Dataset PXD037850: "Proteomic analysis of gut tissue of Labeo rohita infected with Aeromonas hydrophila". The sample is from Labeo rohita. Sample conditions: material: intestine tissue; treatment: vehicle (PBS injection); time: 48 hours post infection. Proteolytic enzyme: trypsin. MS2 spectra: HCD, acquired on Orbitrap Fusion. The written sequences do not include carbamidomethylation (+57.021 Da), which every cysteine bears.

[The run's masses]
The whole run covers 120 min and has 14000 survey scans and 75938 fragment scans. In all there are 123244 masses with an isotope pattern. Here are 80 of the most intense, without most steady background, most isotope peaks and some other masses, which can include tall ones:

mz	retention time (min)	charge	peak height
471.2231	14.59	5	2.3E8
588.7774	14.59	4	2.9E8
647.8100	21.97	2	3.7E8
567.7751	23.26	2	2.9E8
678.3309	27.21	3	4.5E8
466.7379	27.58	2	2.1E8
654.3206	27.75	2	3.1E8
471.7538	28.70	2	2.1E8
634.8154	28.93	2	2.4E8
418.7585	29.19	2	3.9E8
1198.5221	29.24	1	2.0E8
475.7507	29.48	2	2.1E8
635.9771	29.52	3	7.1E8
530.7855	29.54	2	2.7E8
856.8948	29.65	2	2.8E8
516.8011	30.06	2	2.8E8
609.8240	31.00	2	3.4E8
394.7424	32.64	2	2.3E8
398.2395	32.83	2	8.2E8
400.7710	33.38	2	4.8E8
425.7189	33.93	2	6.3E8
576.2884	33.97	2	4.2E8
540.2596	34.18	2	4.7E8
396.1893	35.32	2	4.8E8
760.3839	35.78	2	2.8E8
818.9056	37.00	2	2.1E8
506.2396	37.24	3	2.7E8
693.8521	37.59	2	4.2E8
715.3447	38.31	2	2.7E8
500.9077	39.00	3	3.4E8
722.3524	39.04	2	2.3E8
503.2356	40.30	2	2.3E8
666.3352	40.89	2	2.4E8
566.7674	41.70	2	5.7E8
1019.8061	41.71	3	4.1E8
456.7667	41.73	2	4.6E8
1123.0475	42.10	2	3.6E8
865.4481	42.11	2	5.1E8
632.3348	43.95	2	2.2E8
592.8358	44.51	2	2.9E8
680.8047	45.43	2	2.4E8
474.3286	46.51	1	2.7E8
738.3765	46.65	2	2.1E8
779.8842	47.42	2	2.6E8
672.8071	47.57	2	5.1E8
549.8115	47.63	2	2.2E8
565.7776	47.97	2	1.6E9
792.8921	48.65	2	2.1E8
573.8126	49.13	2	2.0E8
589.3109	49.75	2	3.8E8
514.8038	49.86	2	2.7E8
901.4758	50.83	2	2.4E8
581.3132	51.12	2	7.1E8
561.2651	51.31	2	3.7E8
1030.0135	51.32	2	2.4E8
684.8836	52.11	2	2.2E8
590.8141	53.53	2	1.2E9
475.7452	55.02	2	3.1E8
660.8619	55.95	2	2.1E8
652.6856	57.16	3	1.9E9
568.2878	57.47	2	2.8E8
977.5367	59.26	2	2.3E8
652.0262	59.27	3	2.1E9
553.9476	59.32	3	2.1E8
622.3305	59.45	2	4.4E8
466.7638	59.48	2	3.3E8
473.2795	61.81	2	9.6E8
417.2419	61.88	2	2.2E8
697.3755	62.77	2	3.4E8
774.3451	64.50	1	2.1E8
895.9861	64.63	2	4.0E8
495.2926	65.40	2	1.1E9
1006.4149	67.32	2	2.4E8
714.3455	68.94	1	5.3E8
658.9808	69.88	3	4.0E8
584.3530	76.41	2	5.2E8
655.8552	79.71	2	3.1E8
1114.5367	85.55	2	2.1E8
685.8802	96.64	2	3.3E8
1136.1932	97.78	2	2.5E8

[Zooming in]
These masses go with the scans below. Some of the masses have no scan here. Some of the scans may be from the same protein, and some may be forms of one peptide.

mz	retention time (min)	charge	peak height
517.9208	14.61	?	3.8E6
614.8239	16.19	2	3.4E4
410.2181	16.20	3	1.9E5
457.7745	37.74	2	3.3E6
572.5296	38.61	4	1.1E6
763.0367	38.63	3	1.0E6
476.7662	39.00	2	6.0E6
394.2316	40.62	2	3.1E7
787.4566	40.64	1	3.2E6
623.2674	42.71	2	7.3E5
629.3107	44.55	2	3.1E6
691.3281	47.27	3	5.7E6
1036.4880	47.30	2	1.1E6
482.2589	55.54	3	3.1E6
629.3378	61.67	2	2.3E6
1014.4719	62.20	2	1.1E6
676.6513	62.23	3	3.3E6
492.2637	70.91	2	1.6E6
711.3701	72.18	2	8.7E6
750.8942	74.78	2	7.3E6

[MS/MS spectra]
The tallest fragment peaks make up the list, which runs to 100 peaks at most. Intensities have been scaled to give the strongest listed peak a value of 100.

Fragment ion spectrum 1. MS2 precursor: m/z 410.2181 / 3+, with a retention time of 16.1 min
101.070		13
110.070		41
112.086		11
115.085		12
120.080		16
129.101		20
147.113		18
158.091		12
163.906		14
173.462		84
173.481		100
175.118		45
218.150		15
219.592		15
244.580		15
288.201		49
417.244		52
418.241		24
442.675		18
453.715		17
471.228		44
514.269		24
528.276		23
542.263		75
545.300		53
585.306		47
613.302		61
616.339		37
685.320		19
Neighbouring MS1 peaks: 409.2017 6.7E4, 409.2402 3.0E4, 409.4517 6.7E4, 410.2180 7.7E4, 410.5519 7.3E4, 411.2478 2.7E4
Shortlist:
#1 QRGEAAAQEIR (99%)
Annotated peaks: 542.263 b5 | 613.302 b6 | 545.300 y4 | 417.244 y3 | 288.201 y2 | 585.306 a6 | 175.118 y1 | 471.228 b4 | 616.339 y5 | 514.269 a5 | 528.276 y4-NH3 | 101.070 a1 | 158.091 y1-NH3 | 112.086 Imm-R-NH3

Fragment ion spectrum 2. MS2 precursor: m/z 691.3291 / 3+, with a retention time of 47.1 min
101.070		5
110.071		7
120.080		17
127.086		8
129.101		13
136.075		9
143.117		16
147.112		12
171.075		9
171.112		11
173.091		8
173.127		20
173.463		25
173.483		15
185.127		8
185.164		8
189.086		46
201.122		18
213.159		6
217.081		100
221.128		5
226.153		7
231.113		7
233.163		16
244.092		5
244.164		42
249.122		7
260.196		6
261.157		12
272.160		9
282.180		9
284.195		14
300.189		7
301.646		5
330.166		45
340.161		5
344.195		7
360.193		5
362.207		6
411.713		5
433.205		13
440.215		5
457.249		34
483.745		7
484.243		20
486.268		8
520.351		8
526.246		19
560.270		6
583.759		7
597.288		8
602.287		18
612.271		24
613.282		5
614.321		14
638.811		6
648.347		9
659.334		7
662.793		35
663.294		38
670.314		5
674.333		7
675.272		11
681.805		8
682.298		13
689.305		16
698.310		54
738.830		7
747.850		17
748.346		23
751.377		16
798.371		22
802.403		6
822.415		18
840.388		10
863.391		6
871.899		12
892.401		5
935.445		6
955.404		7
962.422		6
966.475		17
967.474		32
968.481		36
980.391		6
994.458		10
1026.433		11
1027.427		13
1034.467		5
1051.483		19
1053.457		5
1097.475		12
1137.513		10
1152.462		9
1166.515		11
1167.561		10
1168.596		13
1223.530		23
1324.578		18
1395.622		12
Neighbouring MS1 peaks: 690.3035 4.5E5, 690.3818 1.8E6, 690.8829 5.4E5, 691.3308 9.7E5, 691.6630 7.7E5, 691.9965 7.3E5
Shortlist:
#1 SELFTVATGDGGDAHQNQPK (99%)
Annotated peaks: 217.081 b2 | 698.310 y14 2+ | 189.086 a2 | 330.166 b3 | 244.164 y2 | 663.294 y13 2+ iso1 | 662.793 y13 2+ | 612.271 y12 2+ | 1223.530 y12 | 748.346 y15 2+ iso1 | 798.371 y16 2+ | 173.127 int(TV-CO) | 526.246 y10 2+ | 1051.483 y10 | 822.415 y7 | 201.122 int(TV) | 1324.578 y13 | 747.850 y15 2+ | 120.080 Imm-F | 751.377 y6 | 233.163 int(LF-CO) | 143.117 int(VA-CO) | 689.305 y14-H2O 2+ | 614.321 y5 | 129.101 y1-H2O | 1395.622 y14 | 871.899 y17 2+ | 147.112 y1 | 261.157 int(LF) | 1166.515 y11 | 171.112 int(VA) | 994.458 y9 | 272.160 int(TVA) | 597.288 y5-NH3 | 486.268 y4 | 173.091 int(AT) | 583.759 y11 2+ | 249.122 int(FT) | 344.195 int(LFT-H2O) | 659.334 b6-H2O | 231.113 int(FT-H2O) | 110.071 Imm-H | 226.153 y2-H2O | 362.207 int(LFT) | 863.391 y17-NH3 2+ | 560.270 b5-H2O | 1034.467 y10-NH3 | 244.092 int(GDA) | 340.161 int(NQP) | 411.713 y7 2+ | 221.128 int(FT-CO) | 101.070 Imm-Q

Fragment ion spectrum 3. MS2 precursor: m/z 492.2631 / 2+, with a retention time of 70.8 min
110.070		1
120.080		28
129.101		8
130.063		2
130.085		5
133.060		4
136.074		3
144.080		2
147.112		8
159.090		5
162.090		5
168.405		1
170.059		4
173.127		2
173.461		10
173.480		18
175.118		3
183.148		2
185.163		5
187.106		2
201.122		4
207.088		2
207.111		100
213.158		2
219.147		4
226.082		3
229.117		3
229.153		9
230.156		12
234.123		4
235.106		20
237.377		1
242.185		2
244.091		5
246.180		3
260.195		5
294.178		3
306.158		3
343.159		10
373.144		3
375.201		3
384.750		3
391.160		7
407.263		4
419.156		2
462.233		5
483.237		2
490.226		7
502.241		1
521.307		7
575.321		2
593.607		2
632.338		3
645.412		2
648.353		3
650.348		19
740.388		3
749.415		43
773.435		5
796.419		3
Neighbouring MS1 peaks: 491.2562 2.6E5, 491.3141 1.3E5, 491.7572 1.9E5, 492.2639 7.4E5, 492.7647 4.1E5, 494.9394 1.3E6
Shortlist:
#1 SFVENFLK (99%)
Annotated peaks: 207.111 a2 | 749.415 y6 | 120.080 Imm-F | 235.106 b2 | 650.348 y5 | 343.159 int(VEN) | 147.112 y1 | 129.101 y1-H2O | 521.307 y4 | 490.226 int(FVEN) | 391.160 int(ENF) | 260.195 y2 | 130.085 y1-NH3 | 244.091 int(EN) | 407.263 y3 | 201.122 int(VE-CO) | 375.201 int(NFL) | 229.117 int(VE) | 632.338 y5-H2O | 226.082 int(EN-H2O) | 242.185 y2-H2O

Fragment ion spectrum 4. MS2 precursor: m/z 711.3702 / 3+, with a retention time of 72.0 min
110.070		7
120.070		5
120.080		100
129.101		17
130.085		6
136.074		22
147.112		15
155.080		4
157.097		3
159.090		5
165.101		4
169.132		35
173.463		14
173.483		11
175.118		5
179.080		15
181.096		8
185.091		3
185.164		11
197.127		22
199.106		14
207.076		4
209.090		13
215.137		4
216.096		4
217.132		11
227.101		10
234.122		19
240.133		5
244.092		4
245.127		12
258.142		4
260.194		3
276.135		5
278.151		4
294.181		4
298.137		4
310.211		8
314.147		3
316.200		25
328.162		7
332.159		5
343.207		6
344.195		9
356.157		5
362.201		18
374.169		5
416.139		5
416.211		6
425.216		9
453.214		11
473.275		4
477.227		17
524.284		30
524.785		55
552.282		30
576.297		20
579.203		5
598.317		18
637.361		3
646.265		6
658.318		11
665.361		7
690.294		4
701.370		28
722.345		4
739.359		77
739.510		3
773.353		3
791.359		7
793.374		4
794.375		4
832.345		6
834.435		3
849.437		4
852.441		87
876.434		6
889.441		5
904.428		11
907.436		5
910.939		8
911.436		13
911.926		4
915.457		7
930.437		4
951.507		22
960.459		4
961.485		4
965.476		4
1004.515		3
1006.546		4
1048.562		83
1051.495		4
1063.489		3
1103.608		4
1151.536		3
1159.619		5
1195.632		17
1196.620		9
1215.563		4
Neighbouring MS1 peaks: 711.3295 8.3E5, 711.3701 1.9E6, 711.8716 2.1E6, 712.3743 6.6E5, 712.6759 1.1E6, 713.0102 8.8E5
Shortlist:
#1 STLDQTSFRIPGQIPEEIT (30%)
Annotated peaks: 120.080 Imm-F | 701.370 y6 | 907.436 y16-NH3 2+ | 849.437 y15-H2O 2+ | 965.476 y9-H2O | 215.137 y2-H2O

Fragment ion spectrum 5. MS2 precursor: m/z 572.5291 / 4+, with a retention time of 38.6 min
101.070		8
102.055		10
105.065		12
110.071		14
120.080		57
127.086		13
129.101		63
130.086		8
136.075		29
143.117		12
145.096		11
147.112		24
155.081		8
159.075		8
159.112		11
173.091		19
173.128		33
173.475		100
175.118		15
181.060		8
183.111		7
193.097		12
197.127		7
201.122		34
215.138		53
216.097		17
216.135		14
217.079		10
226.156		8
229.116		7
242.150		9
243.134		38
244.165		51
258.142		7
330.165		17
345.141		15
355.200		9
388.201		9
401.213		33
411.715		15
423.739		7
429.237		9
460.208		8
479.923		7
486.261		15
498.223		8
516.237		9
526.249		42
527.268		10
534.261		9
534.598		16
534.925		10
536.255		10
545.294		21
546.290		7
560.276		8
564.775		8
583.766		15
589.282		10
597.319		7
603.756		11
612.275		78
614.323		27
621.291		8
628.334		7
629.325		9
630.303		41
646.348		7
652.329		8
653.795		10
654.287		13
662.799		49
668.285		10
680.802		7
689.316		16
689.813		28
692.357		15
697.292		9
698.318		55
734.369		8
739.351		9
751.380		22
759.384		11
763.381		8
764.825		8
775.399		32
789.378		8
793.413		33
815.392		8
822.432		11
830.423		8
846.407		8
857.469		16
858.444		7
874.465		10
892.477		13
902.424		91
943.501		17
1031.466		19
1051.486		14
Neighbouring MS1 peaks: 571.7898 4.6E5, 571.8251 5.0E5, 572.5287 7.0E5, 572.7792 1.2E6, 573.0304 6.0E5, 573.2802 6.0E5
Relative to scan 2, this peptide measures about 215.12 Da heavier. Shared peaks include scan 2's y7, y7 2+, y10, y10 2+, y11 2+, y12 2+, y13 2+ and y14 2+. Moved by the same mass: that scan's b3 to 545.294 (b5 here).
Shortlist:
#1 SKSELFTVATGDGGDAHQNQPK (99%)
Annotated peaks: 612.275 y12 2+ | 129.101 y1-H2O | 120.080 Imm-F | 698.318 y14 2+ | 215.138 int(EL-CO) | 244.165 y2 | 662.799 y13 2+ | 526.249 y10 2+ | 243.134 int(EL) | 201.122 int(TV) | 173.128 int(TV-CO) | 793.413 b7 | 775.399 b7-H2O | 689.813 y14-NH3 2+ | 614.323 y5 | 147.112 y1 | 751.380 y6 | 545.294 b5 | 173.091 int(AT) | 330.165 int(SEL) | 689.316 y14-H2O 2+ | 692.357 b6 | 583.766 y11 2+ | 411.715 y7 2+ | 486.261 y4 | 345.141 int(ATGD) | 110.071 Imm-H | 1051.486 y10 | 216.135 b2 | 654.287 y13-NH3 2+ | 892.477 b8 | 145.096 int(AT-CO) | 822.432 y7 | 603.756 y12-NH3 2+ | 102.055 Imm-E | 874.465 b8-H2O | 653.795 y13-H2O 2+ | 388.201 b7-H2O 2+ | 355.200 y3-NH3 | 739.351 y15-NH3 2+ | 226.156 y2-H2O | 734.369 y6-NH3 | 130.086 y1-NH3 | 789.378 y16-H2O 2+ | 155.081 int(AT-H2O) | 159.075 int(TG) | 101.070 Imm-Q | 183.111 int(TV-H2O)

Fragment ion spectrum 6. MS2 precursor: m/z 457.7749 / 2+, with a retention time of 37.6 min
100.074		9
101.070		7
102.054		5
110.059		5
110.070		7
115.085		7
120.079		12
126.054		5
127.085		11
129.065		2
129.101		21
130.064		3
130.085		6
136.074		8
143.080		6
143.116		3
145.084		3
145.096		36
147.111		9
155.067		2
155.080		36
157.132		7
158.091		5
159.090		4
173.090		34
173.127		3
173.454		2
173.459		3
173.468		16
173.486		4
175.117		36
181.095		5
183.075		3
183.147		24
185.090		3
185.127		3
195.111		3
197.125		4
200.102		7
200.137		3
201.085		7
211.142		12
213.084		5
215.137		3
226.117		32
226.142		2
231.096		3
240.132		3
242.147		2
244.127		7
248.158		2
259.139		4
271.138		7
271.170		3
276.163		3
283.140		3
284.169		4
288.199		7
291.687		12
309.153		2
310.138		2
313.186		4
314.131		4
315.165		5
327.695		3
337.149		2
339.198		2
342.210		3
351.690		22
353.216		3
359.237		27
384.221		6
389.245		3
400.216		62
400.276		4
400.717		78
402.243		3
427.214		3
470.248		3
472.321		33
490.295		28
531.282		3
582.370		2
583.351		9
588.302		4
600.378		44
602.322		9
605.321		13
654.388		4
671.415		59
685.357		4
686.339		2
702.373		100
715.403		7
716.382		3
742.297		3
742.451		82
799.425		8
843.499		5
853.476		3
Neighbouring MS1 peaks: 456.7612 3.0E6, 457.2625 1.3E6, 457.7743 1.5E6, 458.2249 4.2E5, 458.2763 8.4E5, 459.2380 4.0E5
Shortlist:
#1 ATAAQLAIR (70%)
#2 ATAAQLALR (30%)
Annotated peaks, taking the likeliest candidate: 742.451 y7 | 671.415 y6 | 600.378 y5 | 155.080 b2-H2O | 175.117 y1 | 145.096 a2 | 173.090 b2 | 472.321 y4 | 226.117 b3-H2O | 359.237 y3 | 583.351 y5-NH3 | 157.132 int(LA-CO) | 200.102 int(AQ) | 288.199 y2 | 244.127 b3 | 115.085 int(AA-CO) | 271.138 int(AAQ) | 101.070 Imm-Q | 143.080 int(AA) | 384.221 int(AAQL) | 158.091 y1-NH3 | 315.165 b4 | 843.499 y8 | 654.388 y6-NH3 | 313.186 int(AQL) | 327.695 y6-NH3 2+ | 342.210 y3-NH3 | 185.127 int(LA) | 242.147 int(QL)
Probable co-eluting peptide: IPPDTLTR, charge 2, m/z 456.76; its peaks: 211.142 b2 | 276.163 y2 | 389.245 y3 | 490.295 y4 | 605.321 y5 | 702.373 y6 | 799.425 y7

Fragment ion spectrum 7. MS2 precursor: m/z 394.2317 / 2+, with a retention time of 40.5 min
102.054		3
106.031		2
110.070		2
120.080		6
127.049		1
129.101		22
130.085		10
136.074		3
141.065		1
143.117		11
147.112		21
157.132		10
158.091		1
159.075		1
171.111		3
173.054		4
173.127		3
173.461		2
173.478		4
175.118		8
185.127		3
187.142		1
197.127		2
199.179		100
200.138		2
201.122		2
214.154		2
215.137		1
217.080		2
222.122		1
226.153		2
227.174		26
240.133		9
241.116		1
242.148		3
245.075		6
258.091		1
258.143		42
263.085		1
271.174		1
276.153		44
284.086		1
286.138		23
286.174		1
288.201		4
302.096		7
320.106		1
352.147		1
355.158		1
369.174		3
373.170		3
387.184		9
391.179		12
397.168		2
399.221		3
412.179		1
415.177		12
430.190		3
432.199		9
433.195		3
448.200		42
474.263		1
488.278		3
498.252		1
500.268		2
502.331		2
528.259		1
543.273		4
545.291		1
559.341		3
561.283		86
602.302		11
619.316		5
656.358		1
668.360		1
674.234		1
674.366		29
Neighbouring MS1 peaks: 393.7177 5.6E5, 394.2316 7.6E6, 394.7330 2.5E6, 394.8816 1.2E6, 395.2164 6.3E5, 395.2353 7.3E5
Shortlist:
#1 LLLGDEK (95%)
Annotated peaks: 199.179 a2 | 561.283 y5 | 276.153 y2 | 448.200 y4 | 258.143 y2-H2O | 674.366 y6 | 227.174 b2 | 286.138 int(LGD) | 129.101 y1-H2O | 147.112 y1 | 415.177 int(LGDE) | 391.179 y3 | 143.117 int(LG-CO) | 130.085 y1-NH3 | 302.096 int(GDE) | 245.075 int(DE) | 543.273 y5-H2O | 173.054 int(GD) | 430.190 y4-H2O | 171.111 int(LG) | 399.221 int(LLGD) | 102.054 Imm-E | 373.170 y3-H2O | 217.080 int(DE-CO) | 656.358 y6-H2O | 284.086 int(GDE-H2O)

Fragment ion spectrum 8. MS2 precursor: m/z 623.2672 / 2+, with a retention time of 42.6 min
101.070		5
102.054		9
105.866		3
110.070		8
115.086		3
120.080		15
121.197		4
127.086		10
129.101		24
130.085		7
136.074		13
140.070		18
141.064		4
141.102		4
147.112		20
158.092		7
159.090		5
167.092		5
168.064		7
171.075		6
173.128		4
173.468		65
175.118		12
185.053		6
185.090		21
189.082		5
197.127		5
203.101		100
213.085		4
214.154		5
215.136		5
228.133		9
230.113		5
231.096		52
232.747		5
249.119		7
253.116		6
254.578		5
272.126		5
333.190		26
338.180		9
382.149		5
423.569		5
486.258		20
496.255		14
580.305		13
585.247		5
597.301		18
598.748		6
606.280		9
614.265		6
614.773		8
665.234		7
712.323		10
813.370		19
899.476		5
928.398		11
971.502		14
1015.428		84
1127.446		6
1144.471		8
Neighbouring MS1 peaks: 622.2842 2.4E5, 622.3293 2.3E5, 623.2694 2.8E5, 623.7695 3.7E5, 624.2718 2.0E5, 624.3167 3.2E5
Shortlist:
#1 TESDTDTYWK (99%)
Annotated peaks: 203.101 a2 | 1015.428 y8 | 231.096 b2 | 333.190 y2 | 129.101 y1-H2O | 147.112 y1 | 813.370 y6 | 597.301 y4 | 496.255 y3 | 136.074 Imm-Y | 928.398 y7 | 712.323 y5 | 102.054 Imm-E | 1144.471 y9 | 130.085 y1-NH3 | 1127.446 y9-NH3 | 159.090 Imm-W | 213.085 b2-H2O

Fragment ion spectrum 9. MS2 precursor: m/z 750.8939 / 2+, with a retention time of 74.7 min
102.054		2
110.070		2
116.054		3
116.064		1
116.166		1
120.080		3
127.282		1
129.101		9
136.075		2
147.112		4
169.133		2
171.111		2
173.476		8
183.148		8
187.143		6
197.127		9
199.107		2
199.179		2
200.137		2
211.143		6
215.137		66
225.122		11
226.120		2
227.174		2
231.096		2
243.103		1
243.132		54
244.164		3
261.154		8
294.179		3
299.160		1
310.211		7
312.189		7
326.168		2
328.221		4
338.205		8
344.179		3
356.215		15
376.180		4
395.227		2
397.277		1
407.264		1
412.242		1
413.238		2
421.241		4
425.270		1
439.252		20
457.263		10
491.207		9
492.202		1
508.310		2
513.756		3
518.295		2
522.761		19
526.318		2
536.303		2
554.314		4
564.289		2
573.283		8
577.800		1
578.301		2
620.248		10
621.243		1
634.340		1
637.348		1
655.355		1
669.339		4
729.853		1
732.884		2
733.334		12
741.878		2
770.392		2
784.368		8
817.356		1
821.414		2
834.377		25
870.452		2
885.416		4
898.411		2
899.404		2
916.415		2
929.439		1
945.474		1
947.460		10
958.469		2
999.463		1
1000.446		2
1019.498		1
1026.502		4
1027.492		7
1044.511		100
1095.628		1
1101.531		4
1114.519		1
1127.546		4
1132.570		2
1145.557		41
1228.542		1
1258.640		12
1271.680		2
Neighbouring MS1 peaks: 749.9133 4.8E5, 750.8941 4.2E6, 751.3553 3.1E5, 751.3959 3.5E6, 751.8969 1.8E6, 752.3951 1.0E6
Shortlist:
#1 ELITPLTLEDDNK (99%)
Annotated peaks: 1044.511 y9 | 215.137 a2 | 243.132 b2 | 1145.557 y10 | 834.377 y7 | 439.252 b4-H2O | 522.761 y9 2+ | 356.215 b3 | 733.334 y6 | 1258.640 y11 | 225.122 b2-H2O | 947.460 y8 | 620.248 y5 | 457.263 b4 | 491.207 y4 | 129.101 y1-H2O | 573.283 y10 2+ | 338.205 b3-H2O | 261.154 y2 | 183.148 int(PL-CO) | 1027.492 y9-NH3 | 312.189 int(ITP) | 211.143 int(PL) | 669.339 int(PLTLED) | 554.314 b5 | 1026.502 y9-H2O | 376.180 y3 | 147.112 y1 | 328.221 a3 | 1127.546 y10-H2O | 513.756 y9-H2O 2+ | 344.179 int(TLE) | 294.179 int(ITP-H2O) | 227.174 int(LI) | 413.238 int(TPLT) | 536.303 b5-H2O | 199.107 int(TP) | 199.179 int(LI-CO) | 171.111 int(TP-CO) | 326.168 int(TLE-H2O) | 526.318 a5 | 102.054 a1 | 741.878 prec-H2O 2+ | 817.356 y7-NH3 | 425.270 int(LITP)

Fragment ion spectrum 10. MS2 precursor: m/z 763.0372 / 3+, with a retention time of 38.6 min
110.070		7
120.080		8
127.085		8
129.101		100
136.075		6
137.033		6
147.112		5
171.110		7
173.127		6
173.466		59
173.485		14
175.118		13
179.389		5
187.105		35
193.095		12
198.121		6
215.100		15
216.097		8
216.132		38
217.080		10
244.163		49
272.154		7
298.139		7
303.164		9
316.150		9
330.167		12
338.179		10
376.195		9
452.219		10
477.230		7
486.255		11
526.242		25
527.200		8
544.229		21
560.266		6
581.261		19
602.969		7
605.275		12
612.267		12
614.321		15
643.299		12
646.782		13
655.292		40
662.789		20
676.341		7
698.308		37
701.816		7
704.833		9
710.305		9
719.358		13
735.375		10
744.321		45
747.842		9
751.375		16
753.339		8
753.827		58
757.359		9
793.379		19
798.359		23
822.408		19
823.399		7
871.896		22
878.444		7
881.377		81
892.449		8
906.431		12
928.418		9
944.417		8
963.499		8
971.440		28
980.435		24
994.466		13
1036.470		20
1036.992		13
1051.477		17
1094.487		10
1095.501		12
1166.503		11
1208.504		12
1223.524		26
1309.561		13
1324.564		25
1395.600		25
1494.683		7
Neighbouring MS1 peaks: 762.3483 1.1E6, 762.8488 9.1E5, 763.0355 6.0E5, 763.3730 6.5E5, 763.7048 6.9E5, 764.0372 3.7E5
Same neutral mass as scan 5, in a different charge state and at about the same time. Shared peaks include scan 5's y4, y5, y6, y10, y10 2+, y12 2+, y13 2+ and y14 2+.
Shortlist:
#1 SKSELFTVATGDGGDAHQNQPK (99%)
Annotated peaks: 129.101 y1-H2O | 244.163 y2 | 216.132 b2 | 698.308 y14 2+ | 1223.524 y12 | 526.242 y10 2+ | 1395.600 y14 | 1324.564 y13 | 798.359 y16 2+ | 871.896 y17 2+ | 1036.470 y20 2+ | 662.789 y13 2+ | 822.408 y7 | 1051.477 y10 | 751.375 y6 | 614.321 y5 | 994.466 y9 | 612.267 y12 2+ | 486.255 y4 | 1166.503 y11 | 757.359 prec-NH3 3+ | 376.195 y6 2+ | 303.164 b3 | 747.842 y15 2+ | 963.499 b9 | 120.080 Imm-F | 477.230 int(SELF) | 110.070 Imm-H | 1494.683 y15 | 198.121 b2-H2O | 147.112 y1

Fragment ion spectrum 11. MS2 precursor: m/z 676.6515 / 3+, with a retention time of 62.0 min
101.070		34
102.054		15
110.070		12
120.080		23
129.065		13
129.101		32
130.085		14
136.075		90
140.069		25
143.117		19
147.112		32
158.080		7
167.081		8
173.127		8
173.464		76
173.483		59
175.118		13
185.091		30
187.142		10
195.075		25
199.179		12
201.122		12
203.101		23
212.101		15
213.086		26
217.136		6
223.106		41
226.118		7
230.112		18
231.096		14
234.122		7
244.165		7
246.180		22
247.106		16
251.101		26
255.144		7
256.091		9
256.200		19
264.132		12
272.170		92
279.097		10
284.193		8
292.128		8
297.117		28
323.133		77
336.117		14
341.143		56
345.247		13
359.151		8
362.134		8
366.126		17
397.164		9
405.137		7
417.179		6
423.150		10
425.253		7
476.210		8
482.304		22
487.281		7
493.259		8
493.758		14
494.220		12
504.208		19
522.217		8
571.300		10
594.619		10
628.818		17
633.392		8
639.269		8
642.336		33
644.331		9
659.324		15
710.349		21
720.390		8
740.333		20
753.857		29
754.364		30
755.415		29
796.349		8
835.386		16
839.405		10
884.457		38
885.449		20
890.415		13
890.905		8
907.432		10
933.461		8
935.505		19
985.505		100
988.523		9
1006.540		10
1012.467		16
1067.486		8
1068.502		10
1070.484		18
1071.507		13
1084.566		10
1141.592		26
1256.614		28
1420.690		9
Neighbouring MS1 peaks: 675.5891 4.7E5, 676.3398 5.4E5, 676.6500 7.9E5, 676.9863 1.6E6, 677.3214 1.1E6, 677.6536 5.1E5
Shortlist:
#1 ETQYSYDGVTELCHVVK (99%)
Annotated peaks: 985.505 y8 | 136.075 Imm-Y | 341.143 b3-H2O | 884.457 y7 | 101.070 Imm-Q | 642.336 y5 | 129.101 y1-H2O | 147.112 y1 | 754.364 y13 2+ iso1 | 753.857 y13 2+ | 755.415 y6 | 1256.614 y11 | 1141.592 y10 | 213.086 b2-H2O | 203.101 a2 | 482.304 y4 | 246.180 y2 | 710.349 y12 2+ | 504.208 b4-H2O | 366.126 int(SYD) | 628.818 y11 2+ | 835.386 y14 2+ | 102.054 a1 | 130.085 y1-NH3 | 231.096 b2 | 336.117 int(YDG) | 345.247 y3 | 890.415 y15-H2O 2+ | 494.220 a4 | 110.070 Imm-H | 571.300 y10 2+ | 1084.566 y9 | 423.150 int(SYDG) | 397.164 int(CHV) | 359.151 b3 | 890.905 y15-NH3 2+ | 522.217 b4 | 173.127 y3 2+ | 493.259 y8 2+

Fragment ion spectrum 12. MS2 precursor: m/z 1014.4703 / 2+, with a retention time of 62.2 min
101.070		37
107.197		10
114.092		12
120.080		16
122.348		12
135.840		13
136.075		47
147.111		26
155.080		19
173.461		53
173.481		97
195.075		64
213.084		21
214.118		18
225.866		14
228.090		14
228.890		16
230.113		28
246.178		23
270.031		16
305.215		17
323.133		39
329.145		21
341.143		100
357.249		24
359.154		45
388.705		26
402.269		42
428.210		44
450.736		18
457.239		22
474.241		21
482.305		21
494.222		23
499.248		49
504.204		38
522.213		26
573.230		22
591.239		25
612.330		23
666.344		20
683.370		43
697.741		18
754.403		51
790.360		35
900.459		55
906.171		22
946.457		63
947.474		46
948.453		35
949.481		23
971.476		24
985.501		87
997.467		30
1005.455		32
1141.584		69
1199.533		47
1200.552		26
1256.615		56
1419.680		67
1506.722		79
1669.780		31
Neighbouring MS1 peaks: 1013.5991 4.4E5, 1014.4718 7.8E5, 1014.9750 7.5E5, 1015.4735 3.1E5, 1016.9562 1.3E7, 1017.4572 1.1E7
The same neutral mass as scan 11, at another charge and at about the same time. Recurring here: scan 11's b3, b4, y1, y2, y4, y8, y10 and y11.
Shortlist:
#1 ETQYSYDGVTELCHVVK (99%)
Annotated peaks: 341.143 b3-H2O | 985.501 y8 | 1506.722 y13 | 1141.584 y10 | 1419.680 y12 | 1256.615 y11 | 136.075 Imm-Y | 359.154 b3 | 504.204 b4-H2O | 101.070 Imm-Q | 1005.455 prec-H2O 2+ | 1669.780 y14 | 522.213 b4 | 147.111 y1 | 591.239 b5-H2O | 246.178 y2 | 494.222 a4 | 213.084 b2-H2O | 482.305 y4

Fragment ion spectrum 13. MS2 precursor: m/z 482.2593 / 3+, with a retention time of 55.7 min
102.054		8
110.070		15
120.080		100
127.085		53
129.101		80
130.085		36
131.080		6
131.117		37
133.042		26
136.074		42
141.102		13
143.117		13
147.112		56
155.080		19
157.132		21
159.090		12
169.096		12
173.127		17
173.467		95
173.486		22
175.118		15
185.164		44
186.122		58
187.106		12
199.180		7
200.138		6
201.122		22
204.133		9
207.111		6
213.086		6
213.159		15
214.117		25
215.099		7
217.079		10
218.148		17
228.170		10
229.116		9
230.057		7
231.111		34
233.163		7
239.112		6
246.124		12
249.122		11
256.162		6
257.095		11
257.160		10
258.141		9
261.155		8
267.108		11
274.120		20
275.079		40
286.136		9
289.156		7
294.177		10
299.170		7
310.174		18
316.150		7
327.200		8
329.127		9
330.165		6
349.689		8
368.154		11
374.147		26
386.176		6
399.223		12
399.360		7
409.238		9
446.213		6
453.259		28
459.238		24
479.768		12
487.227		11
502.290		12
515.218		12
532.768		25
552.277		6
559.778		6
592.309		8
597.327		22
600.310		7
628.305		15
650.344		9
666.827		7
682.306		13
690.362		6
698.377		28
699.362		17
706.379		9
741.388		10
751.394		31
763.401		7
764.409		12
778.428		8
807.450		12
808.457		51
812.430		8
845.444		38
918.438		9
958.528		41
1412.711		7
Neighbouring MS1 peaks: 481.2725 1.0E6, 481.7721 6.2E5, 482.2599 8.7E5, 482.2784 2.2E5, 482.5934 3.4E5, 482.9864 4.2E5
Shortlist:
#1 LCNVLFTHELAK (99%)
Annotated peaks: 120.080 Imm-F | 129.101 y1-H2O | 147.112 y1 | 958.528 y8 | 845.444 y7 | 130.085 y1-NH3 | 698.377 y6 | 374.147 int(CNV) | 133.042 Imm-C(cam) | 459.238 a4 | 597.327 y5 | 201.122 y2-NH3 | 274.120 b2 | 218.148 y2 | 110.070 Imm-H | 515.218 int(FTHE) | 479.768 y8 2+ | 246.124 a2 | 487.227 b4 | 368.154 int(THE) | 327.200 int(NVL) | 102.054 Imm-E | 349.689 y6 2+ | 600.310 b5 | 299.170 y5 2+ | 386.176 int(FTH) | 200.138 y2-H2O

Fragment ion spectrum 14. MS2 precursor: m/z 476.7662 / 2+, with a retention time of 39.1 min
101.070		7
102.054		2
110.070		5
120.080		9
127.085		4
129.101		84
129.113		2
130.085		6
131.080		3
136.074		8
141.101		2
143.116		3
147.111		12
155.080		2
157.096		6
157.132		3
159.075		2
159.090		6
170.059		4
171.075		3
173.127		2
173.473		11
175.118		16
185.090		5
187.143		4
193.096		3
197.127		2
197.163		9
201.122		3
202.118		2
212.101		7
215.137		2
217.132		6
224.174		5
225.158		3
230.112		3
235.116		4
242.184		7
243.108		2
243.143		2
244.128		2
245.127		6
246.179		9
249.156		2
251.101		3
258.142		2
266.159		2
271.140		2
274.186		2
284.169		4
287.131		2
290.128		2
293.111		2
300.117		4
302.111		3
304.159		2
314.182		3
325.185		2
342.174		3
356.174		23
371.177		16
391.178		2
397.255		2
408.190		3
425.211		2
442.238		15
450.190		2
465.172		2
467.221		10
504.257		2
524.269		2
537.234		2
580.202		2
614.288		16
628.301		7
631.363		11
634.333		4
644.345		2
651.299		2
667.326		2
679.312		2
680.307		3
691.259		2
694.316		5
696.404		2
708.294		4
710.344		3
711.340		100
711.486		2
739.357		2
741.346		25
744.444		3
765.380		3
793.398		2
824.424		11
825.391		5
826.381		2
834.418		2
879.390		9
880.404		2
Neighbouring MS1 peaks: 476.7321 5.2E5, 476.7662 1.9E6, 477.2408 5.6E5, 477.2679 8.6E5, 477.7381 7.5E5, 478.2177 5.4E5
Shortlist:
#1 KLPFYER (99%)
Annotated peaks: 711.340 y5 | 356.174 y5 2+ | 175.118 y1 | 614.288 y4 | 824.424 y6 | 467.221 y3 | 120.080 Imm-F | 136.074 Imm-Y | 242.184 b2 | 224.174 b2-H2O | 694.316 y5-NH3 | 225.158 b2-NH3 | 408.190 int(PFY) | 102.054 Imm-E | 304.159 y2 | 325.185 b5 2+ | 450.190 y3-NH3 | 287.131 y2-NH3 | 129.113 Imm-R

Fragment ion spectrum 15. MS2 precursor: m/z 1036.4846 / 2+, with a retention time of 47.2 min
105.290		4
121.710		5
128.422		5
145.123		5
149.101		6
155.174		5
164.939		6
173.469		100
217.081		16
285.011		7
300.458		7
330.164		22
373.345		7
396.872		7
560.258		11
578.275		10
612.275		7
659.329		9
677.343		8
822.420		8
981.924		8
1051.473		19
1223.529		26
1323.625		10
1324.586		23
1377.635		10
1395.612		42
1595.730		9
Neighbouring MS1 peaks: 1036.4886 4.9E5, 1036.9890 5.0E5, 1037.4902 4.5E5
Same neutral mass as scan 2, at another charge and at about the same time. Recurring here: that scan's b2, b3, y7, y10, y12, y12 2+, y13 and y14.
Shortlist:
#1 SELFTVATGDGGDAHQNQPK (90%)
Annotated peaks: 1395.612 y14 | 1223.529 y12 | 1324.586 y13 | 330.164 b3 | 1051.473 y10 | 217.081 b2 | 560.258 b5-H2O | 578.275 b5 | 1377.635 y14-H2O | 659.329 b6-H2O | 1595.730 y16 | 822.420 y7 | 677.343 b6 | 612.275 y12 2+

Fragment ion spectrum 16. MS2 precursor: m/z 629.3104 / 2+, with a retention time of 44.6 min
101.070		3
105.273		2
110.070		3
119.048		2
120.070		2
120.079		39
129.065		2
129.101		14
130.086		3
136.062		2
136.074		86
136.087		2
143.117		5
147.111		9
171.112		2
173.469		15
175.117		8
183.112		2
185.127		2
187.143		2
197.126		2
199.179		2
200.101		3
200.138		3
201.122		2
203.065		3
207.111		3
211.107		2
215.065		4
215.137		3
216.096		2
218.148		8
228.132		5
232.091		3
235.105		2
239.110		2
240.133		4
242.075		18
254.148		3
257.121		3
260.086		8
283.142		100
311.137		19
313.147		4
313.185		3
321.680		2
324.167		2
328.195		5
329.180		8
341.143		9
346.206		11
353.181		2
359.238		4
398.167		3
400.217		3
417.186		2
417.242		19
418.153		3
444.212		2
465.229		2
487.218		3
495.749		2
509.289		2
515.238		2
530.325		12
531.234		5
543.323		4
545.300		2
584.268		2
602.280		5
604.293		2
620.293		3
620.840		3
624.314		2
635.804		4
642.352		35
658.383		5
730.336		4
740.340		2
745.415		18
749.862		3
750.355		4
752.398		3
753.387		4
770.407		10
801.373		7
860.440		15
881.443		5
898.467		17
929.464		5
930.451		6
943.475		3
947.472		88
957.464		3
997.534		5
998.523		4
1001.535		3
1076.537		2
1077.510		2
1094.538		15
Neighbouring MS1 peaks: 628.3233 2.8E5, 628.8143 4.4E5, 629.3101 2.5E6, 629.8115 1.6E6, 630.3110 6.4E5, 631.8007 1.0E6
Shortlist:
#1 YFSDSQLAQAK (99%)
Annotated peaks: 283.142 a2 | 947.472 y9 | 136.074 Imm-Y | 120.079 Imm-F | 311.137 b2 | 417.242 y4 | 745.415 y7 | 860.440 y8 | 1094.538 y10 | 129.101 y1-H2O | 530.325 y5 | 346.206 y3 | 147.111 y1 | 218.148 y2 | 329.180 y3-NH3 | 930.451 y9-NH3 | 658.383 y6 | 328.195 y3-H2O | 929.464 y9-H2O | 130.086 y1-NH3 | 207.111 int(FS-CO) | 620.293 prec-H2O 2+ | 203.065 int(SD) | 200.138 y2-H2O | 398.167 b3 | 200.101 int(AQ) | 101.070 Imm-Q | 418.153 int(SDSQ) | 400.217 y4-NH3 | 313.185 int(QLA) | 235.105 int(FS) | 216.096 int(SQ) | 1076.537 y10-H2O | 201.122 y2-NH3 | 1077.510 y10-NH3 | 465.229 y9-H2O 2+ | 185.127 int(LA)

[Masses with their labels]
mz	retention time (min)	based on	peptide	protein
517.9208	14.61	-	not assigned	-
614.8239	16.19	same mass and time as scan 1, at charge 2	QRGEAAAQEIR	Dehydrogenase reductase SDR family member 13-like protein (A0A498NET8)
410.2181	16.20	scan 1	QRGEAAAQEIR	Dehydrogenase reductase SDR family member 13-like protein (A0A498NET8)
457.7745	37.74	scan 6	ATAAQLAIR (I or L uncertain)	Dehydrogenase reductase SDR family member 13-like protein (A0A498NET8)
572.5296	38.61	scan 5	SKSELFTVATGDGGDAHQNQPK	Aquaporin-8-like protein (A0A498L8T1)
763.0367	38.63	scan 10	SKSELFTVATGDGGDAHQNQPK	Aquaporin-8-like protein (A0A498L8T1)
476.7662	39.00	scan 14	KLPFYER	Aquaporin-8-like protein (A0A498L8T1)
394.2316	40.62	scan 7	LLLGDEK	Aquaporin-8-like protein (A0A498L8T1)
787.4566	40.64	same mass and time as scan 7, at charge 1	LLLGDEK	Aquaporin-8-like protein (A0A498L8T1)
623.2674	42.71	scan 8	TESDTDTYWK	Saxitoxin and tetrodotoxin-binding 1-like protein (A0A498M5Q0)
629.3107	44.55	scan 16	YFSDSQLAQAK	Dehydrogenase reductase SDR family member 13-like protein (A0A498NET8)
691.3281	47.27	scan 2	SELFTVATGDGGDAHQNQPK	Aquaporin-8-like protein (A0A498L8T1)
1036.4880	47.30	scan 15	SELFTVATGDGGDAHQNQPK	Aquaporin-8-like protein (A0A498L8T1)
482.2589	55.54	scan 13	LCNVLFTHELAK	Dehydrogenase reductase SDR family member 13-like protein (A0A498NET8)
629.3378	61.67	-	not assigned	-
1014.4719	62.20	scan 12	ETQYSYDGVTELCHVVK	Saxitoxin and tetrodotoxin-binding 1-like protein (A0A498M5Q0)
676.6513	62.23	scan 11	ETQYSYDGVTELCHVVK	Saxitoxin and tetrodotoxin-binding 1-like protein (A0A498M5Q0)
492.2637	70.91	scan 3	SFVENFLK	Dehydrogenase reductase SDR family member 13-like protein (A0A498NET8)
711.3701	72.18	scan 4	STLDQTSFRIPGQIPEEIT (only a guess)	-
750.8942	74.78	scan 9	ELITPLTLEDDNK	Saxitoxin and tetrodotoxin-binding 1-like protein (A0A498M5Q0)

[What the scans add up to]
- Scans 1, 3, 6, 13 and 16: 5 peptides of Dehydrogenase reductase SDR family member 13-like protein (ROHU_018944, A0A498NET8). These scans cover residues 21-29, 41-51, 74-81, 177-188 and 256-266 of its 289 residues.
- Scans 2, 5, 7, 10, 14 and 15: 4 peptides of Aquaporin-8-like protein (ROHU_033892, A0A498L8T1). These scans cover residues 6-34 and 407-413 of its 419 residues.
- Scans 8, 9, 11 and 12: 3 peptides of Saxitoxin and tetrodotoxin-binding 1-like protein (ROHU_029516, A0A498M5Q0). These scans cover residues 26-38, 152-161 and 171-187 of its 202 residues.